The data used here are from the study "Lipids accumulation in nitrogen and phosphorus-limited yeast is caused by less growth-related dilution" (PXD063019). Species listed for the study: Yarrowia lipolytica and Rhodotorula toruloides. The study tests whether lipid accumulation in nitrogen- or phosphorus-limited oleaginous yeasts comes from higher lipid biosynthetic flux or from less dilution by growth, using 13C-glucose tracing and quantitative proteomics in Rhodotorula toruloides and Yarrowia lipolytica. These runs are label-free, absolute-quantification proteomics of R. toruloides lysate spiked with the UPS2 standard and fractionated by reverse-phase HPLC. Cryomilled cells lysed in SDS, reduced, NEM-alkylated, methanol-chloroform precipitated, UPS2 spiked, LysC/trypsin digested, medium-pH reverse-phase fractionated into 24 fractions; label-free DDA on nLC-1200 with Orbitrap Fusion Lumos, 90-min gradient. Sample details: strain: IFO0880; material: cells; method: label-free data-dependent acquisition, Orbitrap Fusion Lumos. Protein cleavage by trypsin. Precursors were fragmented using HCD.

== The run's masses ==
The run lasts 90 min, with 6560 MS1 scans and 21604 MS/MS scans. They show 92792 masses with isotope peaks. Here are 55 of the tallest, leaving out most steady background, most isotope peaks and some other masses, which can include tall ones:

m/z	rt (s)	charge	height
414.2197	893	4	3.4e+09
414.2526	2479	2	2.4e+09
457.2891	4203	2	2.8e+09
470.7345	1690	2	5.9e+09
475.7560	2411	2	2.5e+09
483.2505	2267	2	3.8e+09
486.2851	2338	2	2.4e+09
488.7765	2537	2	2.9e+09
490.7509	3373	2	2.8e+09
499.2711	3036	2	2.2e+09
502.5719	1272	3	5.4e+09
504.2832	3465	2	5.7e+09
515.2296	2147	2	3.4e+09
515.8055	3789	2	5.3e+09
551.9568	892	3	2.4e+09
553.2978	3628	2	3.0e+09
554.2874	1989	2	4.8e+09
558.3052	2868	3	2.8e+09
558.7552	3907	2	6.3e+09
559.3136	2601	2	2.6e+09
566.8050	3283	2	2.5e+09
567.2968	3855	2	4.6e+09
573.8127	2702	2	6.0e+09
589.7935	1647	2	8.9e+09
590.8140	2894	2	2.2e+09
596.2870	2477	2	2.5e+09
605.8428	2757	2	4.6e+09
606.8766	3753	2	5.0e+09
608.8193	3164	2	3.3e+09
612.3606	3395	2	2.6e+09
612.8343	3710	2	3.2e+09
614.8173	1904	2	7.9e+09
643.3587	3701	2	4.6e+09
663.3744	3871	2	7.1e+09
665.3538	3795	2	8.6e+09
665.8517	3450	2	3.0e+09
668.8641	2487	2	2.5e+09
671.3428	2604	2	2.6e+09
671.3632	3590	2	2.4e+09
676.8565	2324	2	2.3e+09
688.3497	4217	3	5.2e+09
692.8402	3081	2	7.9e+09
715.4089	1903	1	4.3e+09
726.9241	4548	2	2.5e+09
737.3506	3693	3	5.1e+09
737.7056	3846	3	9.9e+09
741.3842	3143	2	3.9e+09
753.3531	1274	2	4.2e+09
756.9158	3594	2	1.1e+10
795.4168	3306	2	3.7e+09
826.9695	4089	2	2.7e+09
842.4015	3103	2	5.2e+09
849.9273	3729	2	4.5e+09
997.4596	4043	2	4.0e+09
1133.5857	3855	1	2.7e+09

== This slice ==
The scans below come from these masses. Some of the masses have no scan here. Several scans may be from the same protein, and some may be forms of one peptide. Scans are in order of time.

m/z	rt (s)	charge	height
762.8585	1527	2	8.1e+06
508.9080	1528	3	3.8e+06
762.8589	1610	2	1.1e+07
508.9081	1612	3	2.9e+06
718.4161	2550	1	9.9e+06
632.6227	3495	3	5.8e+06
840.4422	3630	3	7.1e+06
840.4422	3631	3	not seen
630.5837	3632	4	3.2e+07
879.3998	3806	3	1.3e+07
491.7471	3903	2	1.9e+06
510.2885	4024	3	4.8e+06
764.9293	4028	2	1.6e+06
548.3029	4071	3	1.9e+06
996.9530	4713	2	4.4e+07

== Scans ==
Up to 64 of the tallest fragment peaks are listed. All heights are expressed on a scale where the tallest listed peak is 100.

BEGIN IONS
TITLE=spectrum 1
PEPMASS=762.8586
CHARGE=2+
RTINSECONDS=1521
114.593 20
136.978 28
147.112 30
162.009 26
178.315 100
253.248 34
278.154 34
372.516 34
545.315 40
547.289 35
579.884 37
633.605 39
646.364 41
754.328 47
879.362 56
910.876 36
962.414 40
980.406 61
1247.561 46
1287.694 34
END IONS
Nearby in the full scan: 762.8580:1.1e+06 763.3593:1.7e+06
Assigned peaks: y1 (147.112), y2 (278.154), y5 (545.315), y6 (646.364), b7 (879.362), b8 (980.406), b11 (1247.561), b8-H2O (962.414)
Candidates:
1. RQYSNN(deam)DTPVAMK, probability 30%
2. RQ(deam)YSNNDTPVAMK, probability 30%
3. RQYSN(deam)NDTPVAMK, probability 25%
From: BY PROTMAP: gi|472582181|gb|EMS19877.1| elongation factor 1-gamma [Rhodosporidium toruloides NP11] gi|647399716|emb|CDR44662.1| RHTO0S09e07470g1_1 [Rhodosporidium toruloides] (FGENESH: predicted gene_11.39, A0A0K3CLU9)

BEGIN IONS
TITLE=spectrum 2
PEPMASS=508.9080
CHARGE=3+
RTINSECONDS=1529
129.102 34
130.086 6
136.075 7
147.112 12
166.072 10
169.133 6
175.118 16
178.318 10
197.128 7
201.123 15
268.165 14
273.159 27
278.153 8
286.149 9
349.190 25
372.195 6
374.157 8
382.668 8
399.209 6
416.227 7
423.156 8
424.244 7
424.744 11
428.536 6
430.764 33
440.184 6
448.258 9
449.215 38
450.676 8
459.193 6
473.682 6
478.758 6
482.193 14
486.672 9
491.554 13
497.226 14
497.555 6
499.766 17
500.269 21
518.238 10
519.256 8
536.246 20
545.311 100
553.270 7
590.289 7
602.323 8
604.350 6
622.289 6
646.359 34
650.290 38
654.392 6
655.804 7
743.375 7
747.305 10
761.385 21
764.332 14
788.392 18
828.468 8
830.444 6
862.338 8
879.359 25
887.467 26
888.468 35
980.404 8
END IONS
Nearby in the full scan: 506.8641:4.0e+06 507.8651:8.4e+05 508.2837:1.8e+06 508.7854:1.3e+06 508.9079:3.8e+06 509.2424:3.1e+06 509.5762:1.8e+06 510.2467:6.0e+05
Assigned peaks: y1 (147.112), y2 (278.153), y3 (349.190), y4 (448.258), y5 (545.311), y5++ (273.159), y6 (646.359), y7 (761.385), b2 (286.149), b3 (449.215), b4 (536.246), b5 (650.290), b6 (764.332), b6++ (382.668), b7 (879.359), b7++ (440.184), b8 (980.404), y1-H2O (129.102), y1-NH3 (130.086), y7-H2O (743.375), y7-H2O++ (372.195), b4-H2O (518.238), b6-NH3 (747.305), b6-NH3++ (374.157), b7-NH3 (862.338), b8-NH3++ (482.193), internal-PV-CO (169.133), internal-PV (197.128), internal-PVA (268.165), internal-PVAM (399.209), imm. Y (136.075)
Candidates:
1. RQ(deam)YSNNDTPVAMK, probability 99%
From: BY PROTMAP: gi|472582181|gb|EMS19877.1| elongation factor 1-gamma [Rhodosporidium toruloides NP11] gi|647399716|emb|CDR44662.1| RHTO0S09e07470g1_1 [Rhodosporidium toruloides] (FGENESH: predicted gene_11.39, A0A0K3CLU9)

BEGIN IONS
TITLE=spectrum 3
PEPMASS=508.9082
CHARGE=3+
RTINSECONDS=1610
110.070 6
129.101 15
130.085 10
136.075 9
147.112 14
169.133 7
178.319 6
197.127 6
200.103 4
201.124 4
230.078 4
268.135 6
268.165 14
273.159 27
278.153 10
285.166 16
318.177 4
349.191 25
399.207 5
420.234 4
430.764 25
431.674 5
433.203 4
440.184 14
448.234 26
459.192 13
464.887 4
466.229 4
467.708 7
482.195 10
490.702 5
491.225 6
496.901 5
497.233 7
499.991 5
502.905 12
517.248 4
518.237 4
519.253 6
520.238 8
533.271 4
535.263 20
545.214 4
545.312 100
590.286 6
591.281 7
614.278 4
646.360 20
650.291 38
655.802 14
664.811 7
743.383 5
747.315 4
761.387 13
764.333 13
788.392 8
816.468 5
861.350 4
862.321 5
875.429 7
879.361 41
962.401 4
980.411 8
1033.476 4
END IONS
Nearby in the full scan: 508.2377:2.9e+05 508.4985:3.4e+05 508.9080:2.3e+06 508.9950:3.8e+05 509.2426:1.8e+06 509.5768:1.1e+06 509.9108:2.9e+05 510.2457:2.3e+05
Same precursor as scan 2. A modification may sit on another residue here, which would move the fragments between the two sites. Recurring here: that scan's b8, y1, y2, y3, y5, y5++, y6 and y7.
Assigned peaks: y1 (147.112), y2 (278.153), y3 (349.191), y5 (545.312), y5++ (273.159), y6 (646.360), y7 (761.387), y8 (875.429), b2 (285.166), b3 (448.234), b4 (535.263), b4++ (268.135), b5 (650.291), b6 (764.333), b7 (879.361), b7++ (440.184), b8 (980.411), b8++ (490.702), y1-H2O (129.101), y1-NH3 (130.085), y7-H2O (743.383), b4-H2O (517.248), b4-NH3 (518.237), b7-H2O (861.350), b7-NH3++ (431.674), b8-H2O (962.401), b8-NH3++ (482.195), a3 (420.234), precursor-H2O+++ (502.905), internal-PV-CO (169.133), internal-PV (197.127), internal-N(deam)N (230.078), internal-PVA (268.165), internal-PVAM (399.207), imm. Y (136.075)
Candidates:
1. RQYSN(deam)NDTPVAMK, probability 98%
From: BY PROTMAP: gi|472582181|gb|EMS19877.1| elongation factor 1-gamma [Rhodosporidium toruloides NP11] gi|647399716|emb|CDR44662.1| RHTO0S09e07470g1_1 [Rhodosporidium toruloides] (FGENESH: predicted gene_11.39, A0A0K3CLU9)

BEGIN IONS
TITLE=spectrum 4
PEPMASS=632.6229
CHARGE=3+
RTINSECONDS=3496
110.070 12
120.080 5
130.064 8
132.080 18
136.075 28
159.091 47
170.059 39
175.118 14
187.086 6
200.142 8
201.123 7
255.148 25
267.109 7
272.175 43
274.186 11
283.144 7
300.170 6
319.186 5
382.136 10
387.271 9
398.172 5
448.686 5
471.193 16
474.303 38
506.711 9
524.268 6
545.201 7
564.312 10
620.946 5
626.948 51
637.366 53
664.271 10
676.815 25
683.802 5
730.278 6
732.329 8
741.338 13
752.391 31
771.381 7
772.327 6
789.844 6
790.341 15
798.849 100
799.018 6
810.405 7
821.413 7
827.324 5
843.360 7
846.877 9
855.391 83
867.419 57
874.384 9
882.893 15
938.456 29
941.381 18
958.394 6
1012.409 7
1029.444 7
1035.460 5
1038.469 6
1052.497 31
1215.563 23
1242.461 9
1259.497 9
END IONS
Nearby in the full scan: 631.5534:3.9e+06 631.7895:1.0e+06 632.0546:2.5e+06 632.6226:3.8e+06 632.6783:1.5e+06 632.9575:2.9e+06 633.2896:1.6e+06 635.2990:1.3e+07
Assigned peaks: y1 (175.118), y2 (274.186), y3 (387.271), y4 (474.303), y5 (637.366), y5++ (319.186), y6 (752.391), y7 (867.419), y8 (938.456), y9 (1052.497), y10 (1215.563), y11++ (676.815), y12++ (741.338), y13++ (798.849), y14++ (855.391), b2 (300.170), b8 (1029.444), b10 (1259.497), y12-H2O++ (732.329), y13-H2O++ (789.844), y13-NH3++ (790.341), y14-NH3++ (846.877), b7-NH3 (941.381), b7-NH3++ (471.193), b8-NH3 (1012.409), b8-NH3++ (506.711), b10-NH3 (1242.461), a2 (272.175), precursor-NH3+++ (626.948), internal-SI (201.123), internal-EH (267.109), internal-DEH (382.136), internal-DEHY (545.201), imm. H (110.070), imm. Y (136.075), imm. W (159.091)
Candidates:
1. WLDEHYNAN(deam)DYSIVR, probability 99%
From: BY PROTMAP: gi|472582181|gb|EMS19877.1| elongation factor 1-gamma [Rhodosporidium toruloides NP11] gi|647399716|emb|CDR44662.1| RHTO0S09e07470g1_1 [Rhodosporidium toruloides] (FGENESH: predicted gene_11.39, A0A0K3CLU9)

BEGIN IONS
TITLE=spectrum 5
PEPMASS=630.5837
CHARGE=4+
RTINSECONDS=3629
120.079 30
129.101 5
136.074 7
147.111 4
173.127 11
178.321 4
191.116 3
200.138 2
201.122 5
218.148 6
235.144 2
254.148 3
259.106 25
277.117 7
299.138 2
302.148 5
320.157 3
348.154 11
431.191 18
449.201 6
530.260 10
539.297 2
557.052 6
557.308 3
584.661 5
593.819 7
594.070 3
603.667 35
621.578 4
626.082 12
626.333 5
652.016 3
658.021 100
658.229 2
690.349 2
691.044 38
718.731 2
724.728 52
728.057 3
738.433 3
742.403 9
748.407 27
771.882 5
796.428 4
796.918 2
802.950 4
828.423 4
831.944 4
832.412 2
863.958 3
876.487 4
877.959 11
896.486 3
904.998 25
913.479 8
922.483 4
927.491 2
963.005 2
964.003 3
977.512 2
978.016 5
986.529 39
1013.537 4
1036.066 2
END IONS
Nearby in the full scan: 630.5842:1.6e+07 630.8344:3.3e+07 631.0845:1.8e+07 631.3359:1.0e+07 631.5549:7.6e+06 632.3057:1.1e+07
Assigned peaks: y1 (147.111), y2 (218.148), y13++ (738.433), y14++ (802.950), y15++ (876.487), y15+++ (584.661), y16++ (904.998), y16+++ (603.667), y17++ (986.529), y17+++ (658.021), y18++ (1036.066), y18+++ (691.044), y19+++ (724.728), y20+++ (748.407), b2 (277.117), b3 (348.154), b4 (449.201), y1-H2O (129.101), y2-H2O (200.138), y2-NH3 (201.122), y16-NH3++ (896.486), y17-H2O++ (977.512), y17-NH3++ (978.016), b2-H2O (259.106), b4-H2O (431.191), b5-H2O (530.260), a3 (320.157), precursor-H2O++++ (626.082), precursor-NH3++++ (626.333), imm. F (120.079), imm. Y (136.074)
Candidates:
1. (ac)-SFATVYGFEGNPRTRVQHIVAK, probability 90%
From: BY PROTMAP: gi|472582181|gb|EMS19877.1| elongation factor 1-gamma [Rhodosporidium toruloides NP11] gi|647399716|emb|CDR44662.1| RHTO0S09e07470g1_1 [Rhodosporidium toruloides] (FGENESH: predicted gene_11.39, A0A0K3CLU9)

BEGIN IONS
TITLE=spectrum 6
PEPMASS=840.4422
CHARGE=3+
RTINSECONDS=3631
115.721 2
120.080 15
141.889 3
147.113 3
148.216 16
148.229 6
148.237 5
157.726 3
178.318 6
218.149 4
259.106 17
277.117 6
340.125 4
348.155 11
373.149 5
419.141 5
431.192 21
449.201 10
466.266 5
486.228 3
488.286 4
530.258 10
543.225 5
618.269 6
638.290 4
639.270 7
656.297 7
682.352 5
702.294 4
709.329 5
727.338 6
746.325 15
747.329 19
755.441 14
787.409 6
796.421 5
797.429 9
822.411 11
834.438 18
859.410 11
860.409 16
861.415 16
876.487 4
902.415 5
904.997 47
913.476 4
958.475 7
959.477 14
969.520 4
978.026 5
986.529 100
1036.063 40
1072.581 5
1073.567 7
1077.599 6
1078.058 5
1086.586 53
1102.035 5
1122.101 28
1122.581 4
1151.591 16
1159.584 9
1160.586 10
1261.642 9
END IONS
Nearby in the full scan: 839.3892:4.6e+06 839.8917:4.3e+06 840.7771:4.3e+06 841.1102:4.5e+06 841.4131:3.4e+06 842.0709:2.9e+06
Same neutral mass as scan 5, in a different charge state and at about the same time. Recurring here: that scan's b3, b4, y1, y2, y15++, y16++, y17++ and y18++.
Assigned peaks: y1 (147.113), y2 (218.149), y15++ (876.487), y16++ (904.997), y17++ (986.529), y18++ (1036.063), y19++ (1086.586), y20++ (1122.101), y21+++ (797.429), b2 (277.117), b3 (348.155), b4 (449.201), b20++ (1151.591), y17-NH3++ (978.026), b2-H2O (259.106), b4-H2O (431.192), b5-H2O (530.258), precursor-H2O+++ (834.438), imm. F (120.080)
Candidates:
1. (ac)-SFATVYGFEGNPRTRVQHIVAK, probability 90%
From: BY PROTMAP: gi|472582181|gb|EMS19877.1| elongation factor 1-gamma [Rhodosporidium toruloides NP11] gi|647399716|emb|CDR44662.1| RHTO0S09e07470g1_1 [Rhodosporidium toruloides] (FGENESH: predicted gene_11.39, A0A0K3CLU9)

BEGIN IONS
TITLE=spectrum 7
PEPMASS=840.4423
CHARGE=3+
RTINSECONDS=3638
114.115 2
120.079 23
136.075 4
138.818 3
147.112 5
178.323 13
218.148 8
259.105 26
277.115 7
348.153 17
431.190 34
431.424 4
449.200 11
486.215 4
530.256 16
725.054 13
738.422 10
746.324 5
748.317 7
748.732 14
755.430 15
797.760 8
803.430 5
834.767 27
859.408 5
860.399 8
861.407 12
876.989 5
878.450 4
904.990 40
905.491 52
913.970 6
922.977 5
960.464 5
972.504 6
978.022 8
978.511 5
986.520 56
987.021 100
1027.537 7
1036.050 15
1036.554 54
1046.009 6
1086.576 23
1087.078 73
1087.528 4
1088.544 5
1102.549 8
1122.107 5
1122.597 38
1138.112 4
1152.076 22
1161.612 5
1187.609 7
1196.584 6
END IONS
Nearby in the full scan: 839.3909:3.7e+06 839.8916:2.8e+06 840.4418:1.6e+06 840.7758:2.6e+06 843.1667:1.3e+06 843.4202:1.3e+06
The same precursor as scan 6 and at about the same time. Recurring here: that scan's b4, y1, y2, y16++, y17++, y18++, y19++ and y20++.
Assigned peaks: y1 (147.112), y2 (218.148), y13++ (738.422), y16++ (904.990), y17++ (986.520), y18++ (1036.050), y19++ (1086.576), y20++ (1122.107), b2 (277.115), b3 (348.153), b4 (449.200), y18-NH3++ (1027.537), b2-H2O (259.105), b4-H2O (431.190), b5-H2O (530.256), precursor-NH3+++ (834.767), imm. F (120.079), imm. Y (136.075), y16++ isotope (905.491), y17++ isotope (987.021)
Candidates:
1. (ac)-SFATVYGFEGNPRTRVQHIVAK, probability 90%
From: BY PROTMAP: gi|472582181|gb|EMS19877.1| elongation factor 1-gamma [Rhodosporidium toruloides NP11] gi|647399716|emb|CDR44662.1| RHTO0S09e07470g1_1 [Rhodosporidium toruloides] (FGENESH: predicted gene_11.39, A0A0K3CLU9)

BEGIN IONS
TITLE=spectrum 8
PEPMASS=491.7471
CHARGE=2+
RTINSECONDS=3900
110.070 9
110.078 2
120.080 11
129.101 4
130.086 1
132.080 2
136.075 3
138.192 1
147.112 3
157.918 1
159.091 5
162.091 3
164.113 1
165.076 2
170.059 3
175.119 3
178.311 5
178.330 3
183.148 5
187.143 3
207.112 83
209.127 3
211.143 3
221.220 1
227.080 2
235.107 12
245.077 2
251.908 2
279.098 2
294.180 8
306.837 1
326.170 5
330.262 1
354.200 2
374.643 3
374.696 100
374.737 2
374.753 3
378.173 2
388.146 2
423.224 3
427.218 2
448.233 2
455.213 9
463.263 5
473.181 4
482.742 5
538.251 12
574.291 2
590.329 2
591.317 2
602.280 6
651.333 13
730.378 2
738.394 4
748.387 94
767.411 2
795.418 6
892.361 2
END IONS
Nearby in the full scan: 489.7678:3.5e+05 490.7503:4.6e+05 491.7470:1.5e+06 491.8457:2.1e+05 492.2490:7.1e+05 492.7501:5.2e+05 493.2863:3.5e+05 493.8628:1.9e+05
Assigned peaks: y1 (147.112), y2 (294.180), y3 (423.224), y4 (538.251), y5 (651.333), y5++ (326.170), y6 (748.387), y6++ (374.696), y7++ (448.233), b2 (235.107), y1-H2O (129.101), y1-NH3 (130.086), y6-H2O (730.378), a2 (207.112), precursor-H2O++ (482.742), internal-PL-CO (183.148), internal-PL (211.143), internal-DE (245.077), internal-PLDE (455.213), internal-PLDEF (602.280), imm. F (120.080)
Candidates:
1. SFPLDEFK, probability 98%
From: BY PROTMAP: gi|472582181|gb|EMS19877.1| elongation factor 1-gamma [Rhodosporidium toruloides NP11] gi|647399716|emb|CDR44662.1| RHTO0S09e07470g1_1 [Rhodosporidium toruloides] (FGENESH: predicted gene_11.39, A0A0K3CLU9)

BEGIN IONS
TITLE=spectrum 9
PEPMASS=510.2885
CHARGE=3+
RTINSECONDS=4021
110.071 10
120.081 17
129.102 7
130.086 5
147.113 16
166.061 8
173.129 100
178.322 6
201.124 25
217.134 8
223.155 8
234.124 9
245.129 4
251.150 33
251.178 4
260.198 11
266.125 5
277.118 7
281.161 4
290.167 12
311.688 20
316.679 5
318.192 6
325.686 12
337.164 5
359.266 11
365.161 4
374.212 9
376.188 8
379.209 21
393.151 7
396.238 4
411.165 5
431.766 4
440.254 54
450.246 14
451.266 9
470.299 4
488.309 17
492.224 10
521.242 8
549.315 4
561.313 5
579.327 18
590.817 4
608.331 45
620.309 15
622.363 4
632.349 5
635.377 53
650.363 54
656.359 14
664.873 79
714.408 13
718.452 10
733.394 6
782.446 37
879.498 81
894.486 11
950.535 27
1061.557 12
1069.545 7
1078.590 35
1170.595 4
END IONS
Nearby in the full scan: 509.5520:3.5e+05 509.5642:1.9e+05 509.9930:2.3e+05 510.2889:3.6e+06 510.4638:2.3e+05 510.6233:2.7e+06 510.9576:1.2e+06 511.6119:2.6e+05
Assigned peaks: y1 (147.113), y2 (260.198), y3 (359.266), y4 (488.309), y5 (635.377), y5++ (318.192), y6 (782.446), y7 (879.498), y7++ (440.254), y8 (950.535), y9 (1078.590), y10++ (608.331), y11++ (664.873), y12++ (714.408), b2 (201.124), b4 (451.266), b5 (579.327), b5++ (290.167), b6 (650.363), b6++ (325.686), b7++ (374.212), b8 (894.486), b10 (1170.595), y1-H2O (129.102), y1-NH3 (130.086), y4-H2O (470.299), y11-NH3++ (656.359), b4-H2O++ (217.134), b5-H2O (561.313), b5-H2O++ (281.161), b6-H2O (632.349), b6-H2O++ (316.679), a2 (173.129), internal-IH-CO (223.155), internal-PF (245.129), internal-IH (251.150), internal-HQ (266.125), internal-FE (277.118), internal-HQA (337.164), internal-FEV (376.188), internal-IHQ (379.209), internal-IHQA (450.246), internal-PFFE (521.242), internal-PFFEV (620.309), internal-PFFEVI (733.394), imm. H (110.071), imm. F (120.081)
Candidates:
1. TVIHQAPFFEVIK, probability 99%
From: BY PROTMAP: gi|472582181|gb|EMS19877.1| elongation factor 1-gamma [Rhodosporidium toruloides NP11] gi|647399716|emb|CDR44662.1| RHTO0S09e07470g1_1 [Rhodosporidium toruloides] (FGENESH: predicted gene_11.39, A0A0K3CLU9)

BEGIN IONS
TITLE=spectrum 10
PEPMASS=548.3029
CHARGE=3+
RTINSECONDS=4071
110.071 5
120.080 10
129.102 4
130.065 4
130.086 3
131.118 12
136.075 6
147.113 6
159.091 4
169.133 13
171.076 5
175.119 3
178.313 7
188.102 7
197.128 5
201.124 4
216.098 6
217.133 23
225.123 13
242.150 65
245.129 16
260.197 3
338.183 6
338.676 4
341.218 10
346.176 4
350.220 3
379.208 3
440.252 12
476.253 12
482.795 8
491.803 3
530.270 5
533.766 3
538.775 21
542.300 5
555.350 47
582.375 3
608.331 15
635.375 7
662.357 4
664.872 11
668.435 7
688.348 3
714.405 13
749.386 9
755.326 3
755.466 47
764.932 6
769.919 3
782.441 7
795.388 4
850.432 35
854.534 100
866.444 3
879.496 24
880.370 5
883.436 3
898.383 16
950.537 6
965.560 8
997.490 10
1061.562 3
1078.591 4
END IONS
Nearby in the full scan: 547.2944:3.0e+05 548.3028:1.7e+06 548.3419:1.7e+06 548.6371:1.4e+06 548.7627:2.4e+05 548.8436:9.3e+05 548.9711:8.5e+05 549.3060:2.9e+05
Relative to scan 9, this peptide measures about 114.04 Da heavier. Recurring here: scan 9's y6, y7, y7++, y8, y9, y10++, y11++ and y12++.
Assigned peaks: y1 (147.113), y2 (260.197), y5 (635.375), y6 (782.441), y7 (879.496), y7++ (440.252), y8 (950.537), y9 (1078.591), y10++ (608.331), y11++ (664.872), y12++ (714.405), y13++ (764.932), b2 (216.098), y1-H2O (129.102), y1-NH3 (130.086), y9-NH3 (1061.562), b6-H2O++ (338.183), b6-NH3++ (338.676), a2 (188.102), precursor-H2O+++ (542.300), internal-VIH (350.220), internal-IHQ (379.208), imm. H (110.071), imm. F (120.080)
Candidates:
1. NTVIHQAPFFEVIK, probability 99%
From: BY PROTMAP: gi|472582181|gb|EMS19877.1| elongation factor 1-gamma [Rhodosporidium toruloides NP11] gi|647399716|emb|CDR44662.1| RHTO0S09e07470g1_1 [Rhodosporidium toruloides] (FGENESH: predicted gene_11.39, A0A0K3CLU9)

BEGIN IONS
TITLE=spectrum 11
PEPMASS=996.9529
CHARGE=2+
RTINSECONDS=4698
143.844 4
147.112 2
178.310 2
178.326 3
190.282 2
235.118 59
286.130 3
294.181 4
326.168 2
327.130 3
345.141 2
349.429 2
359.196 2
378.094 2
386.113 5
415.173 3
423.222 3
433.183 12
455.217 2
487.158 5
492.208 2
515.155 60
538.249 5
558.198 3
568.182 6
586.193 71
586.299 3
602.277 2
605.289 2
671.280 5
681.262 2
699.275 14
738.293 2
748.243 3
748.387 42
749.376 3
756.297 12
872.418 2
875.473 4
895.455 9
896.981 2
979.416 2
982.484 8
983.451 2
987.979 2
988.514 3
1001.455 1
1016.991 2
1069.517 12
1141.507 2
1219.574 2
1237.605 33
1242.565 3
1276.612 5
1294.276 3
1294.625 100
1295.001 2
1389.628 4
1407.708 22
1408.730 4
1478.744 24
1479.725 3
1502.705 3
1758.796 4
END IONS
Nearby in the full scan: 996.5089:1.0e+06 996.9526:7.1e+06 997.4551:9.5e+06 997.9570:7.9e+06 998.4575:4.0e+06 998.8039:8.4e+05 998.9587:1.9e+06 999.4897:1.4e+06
Compared with scan 8, this peptide measures about 1010.41 Da heavier. The peaks in common include that scan's y1, y2, y3, y4 and y6.
Assigned peaks: y1 (147.112), y2 (294.181), y3 (423.222), y4 (538.249), y6 (748.387), y7 (895.455), y8 (982.484), y9 (1069.517), y11 (1237.605), y12 (1294.625), y13 (1407.708), y14 (1478.744), y16 (1758.796), b2 (235.118), b3 (386.113), b4 (515.155), b5 (586.193), b6 (699.275), b7 (756.297), y12-H2O (1276.612), b5-H2O (568.182), b6-H2O (681.262), b7-H2O (738.293), a4 (487.158), a5 (558.198), a6 (671.280), internal-PLD (326.168), internal-PC(triox)E (378.094), internal-PLDEF (602.277)
Candidates:
1. HPC(triox)EALGPASSFPLDEFK, probability 90%
From: BY PROTMAP: gi|472582181|gb|EMS19877.1| elongation factor 1-gamma [Rhodosporidium toruloides NP11] gi|647399716|emb|CDR44662.1| RHTO0S09e07470g1_1 [Rhodosporidium toruloides] (FGENESH: predicted gene_11.39, A0A0K3CLU9)

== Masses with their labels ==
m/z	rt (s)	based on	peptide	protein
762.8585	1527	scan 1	RQYSNN(deam)DTPVAMK (site uncertain)	BY PROTMAP: gi|472582181|gb|EMS19877.1| elongation factor 1-gamma [Rhodosporidium toruloides NP11] gi|647399716|emb|CDR44662.1| RHTO0S09e07470g1_1 [Rhodosporidium toruloides] (A0A0K3CLU9)
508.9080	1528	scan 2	RQ(deam)YSNNDTPVAMK	BY PROTMAP: gi|472582181|gb|EMS19877.1| elongation factor 1-gamma [Rhodosporidium toruloides NP11] gi|647399716|emb|CDR44662.1| RHTO0S09e07470g1_1 [Rhodosporidium toruloides] (A0A0K3CLU9)
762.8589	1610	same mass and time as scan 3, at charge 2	RQYSN(deam)NDTPVAMK	BY PROTMAP: gi|472582181|gb|EMS19877.1| elongation factor 1-gamma [Rhodosporidium toruloides NP11] gi|647399716|emb|CDR44662.1| RHTO0S09e07470g1_1 [Rhodosporidium toruloides] (A0A0K3CLU9)
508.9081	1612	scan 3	RQYSN(deam)NDTPVAMK	BY PROTMAP: gi|472582181|gb|EMS19877.1| elongation factor 1-gamma [Rhodosporidium toruloides NP11] gi|647399716|emb|CDR44662.1| RHTO0S09e07470g1_1 [Rhodosporidium toruloides] (A0A0K3CLU9)
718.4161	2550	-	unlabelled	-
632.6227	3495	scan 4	WLDEHYNAN(deam)DYSIVR	BY PROTMAP: gi|472582181|gb|EMS19877.1| elongation factor 1-gamma [Rhodosporidium toruloides NP11] gi|647399716|emb|CDR44662.1| RHTO0S09e07470g1_1 [Rhodosporidium toruloides] (A0A0K3CLU9)
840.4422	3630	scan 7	(ac)-SFATVYGFEGNPRTRVQHIVAK	BY PROTMAP: gi|472582181|gb|EMS19877.1| elongation factor 1-gamma [Rhodosporidium toruloides NP11] gi|647399716|emb|CDR44662.1| RHTO0S09e07470g1_1 [Rhodosporidium toruloides] (A0A0K3CLU9)
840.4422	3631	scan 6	(ac)-SFATVYGFEGNPRTRVQHIVAK	BY PROTMAP: gi|472582181|gb|EMS19877.1| elongation factor 1-gamma [Rhodosporidium toruloides NP11] gi|647399716|emb|CDR44662.1| RHTO0S09e07470g1_1 [Rhodosporidium toruloides] (A0A0K3CLU9)
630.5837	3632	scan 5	(ac)-SFATVYGFEGNPRTRVQHIVAK	BY PROTMAP: gi|472582181|gb|EMS19877.1| elongation factor 1-gamma [Rhodosporidium toruloides NP11] gi|647399716|emb|CDR44662.1| RHTO0S09e07470g1_1 [Rhodosporidium toruloides] (A0A0K3CLU9)
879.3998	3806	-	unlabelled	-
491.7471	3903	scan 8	SFPLDEFK	BY PROTMAP: gi|472582181|gb|EMS19877.1| elongation factor 1-gamma [Rhodosporidium toruloides NP11] gi|647399716|emb|CDR44662.1| RHTO0S09e07470g1_1 [Rhodosporidium toruloides] (A0A0K3CLU9)
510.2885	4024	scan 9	TVIHQAPFFEVIK	BY PROTMAP: gi|472582181|gb|EMS19877.1| elongation factor 1-gamma [Rhodosporidium toruloides NP11] gi|647399716|emb|CDR44662.1| RHTO0S09e07470g1_1 [Rhodosporidium toruloides] (A0A0K3CLU9)
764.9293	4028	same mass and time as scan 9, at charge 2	TVIHQAPFFEVIK	BY PROTMAP: gi|472582181|gb|EMS19877.1| elongation factor 1-gamma [Rhodosporidium toruloides NP11] gi|647399716|emb|CDR44662.1| RHTO0S09e07470g1_1 [Rhodosporidium toruloides] (A0A0K3CLU9)
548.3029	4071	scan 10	NTVIHQAPFFEVIK	BY PROTMAP: gi|472582181|gb|EMS19877.1| elongation factor 1-gamma [Rhodosporidium toruloides NP11] gi|647399716|emb|CDR44662.1| RHTO0S09e07470g1_1 [Rhodosporidium toruloides] (A0A0K3CLU9)
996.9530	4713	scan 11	HPC(triox)EALGPASSFPLDEFK	BY PROTMAP: gi|472582181|gb|EMS19877.1| elongation factor 1-gamma [Rhodosporidium toruloides NP11] gi|647399716|emb|CDR44662.1| RHTO0S09e07470g1_1 [Rhodosporidium toruloides] (A0A0K3CLU9)

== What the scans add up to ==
- Scans 1, 2, 3, 4, 5, 6, 7, 8, 9, 10 and 11: 7 peptides of BY PROTMAP: gi|472582181|gb|EMS19877.1| elongation factor 1-gamma [Rhodosporidium toruloides NP11] gi|647399716|emb|CDR44662.1| RHTO0S09e07470g1_1 [Rhodosporidium toruloides] (FGENESH: predicted gene_11.39, A0A0K3CLU9). These scans cover residues 2-23, 192-205 and 257-302 of its 410 residues.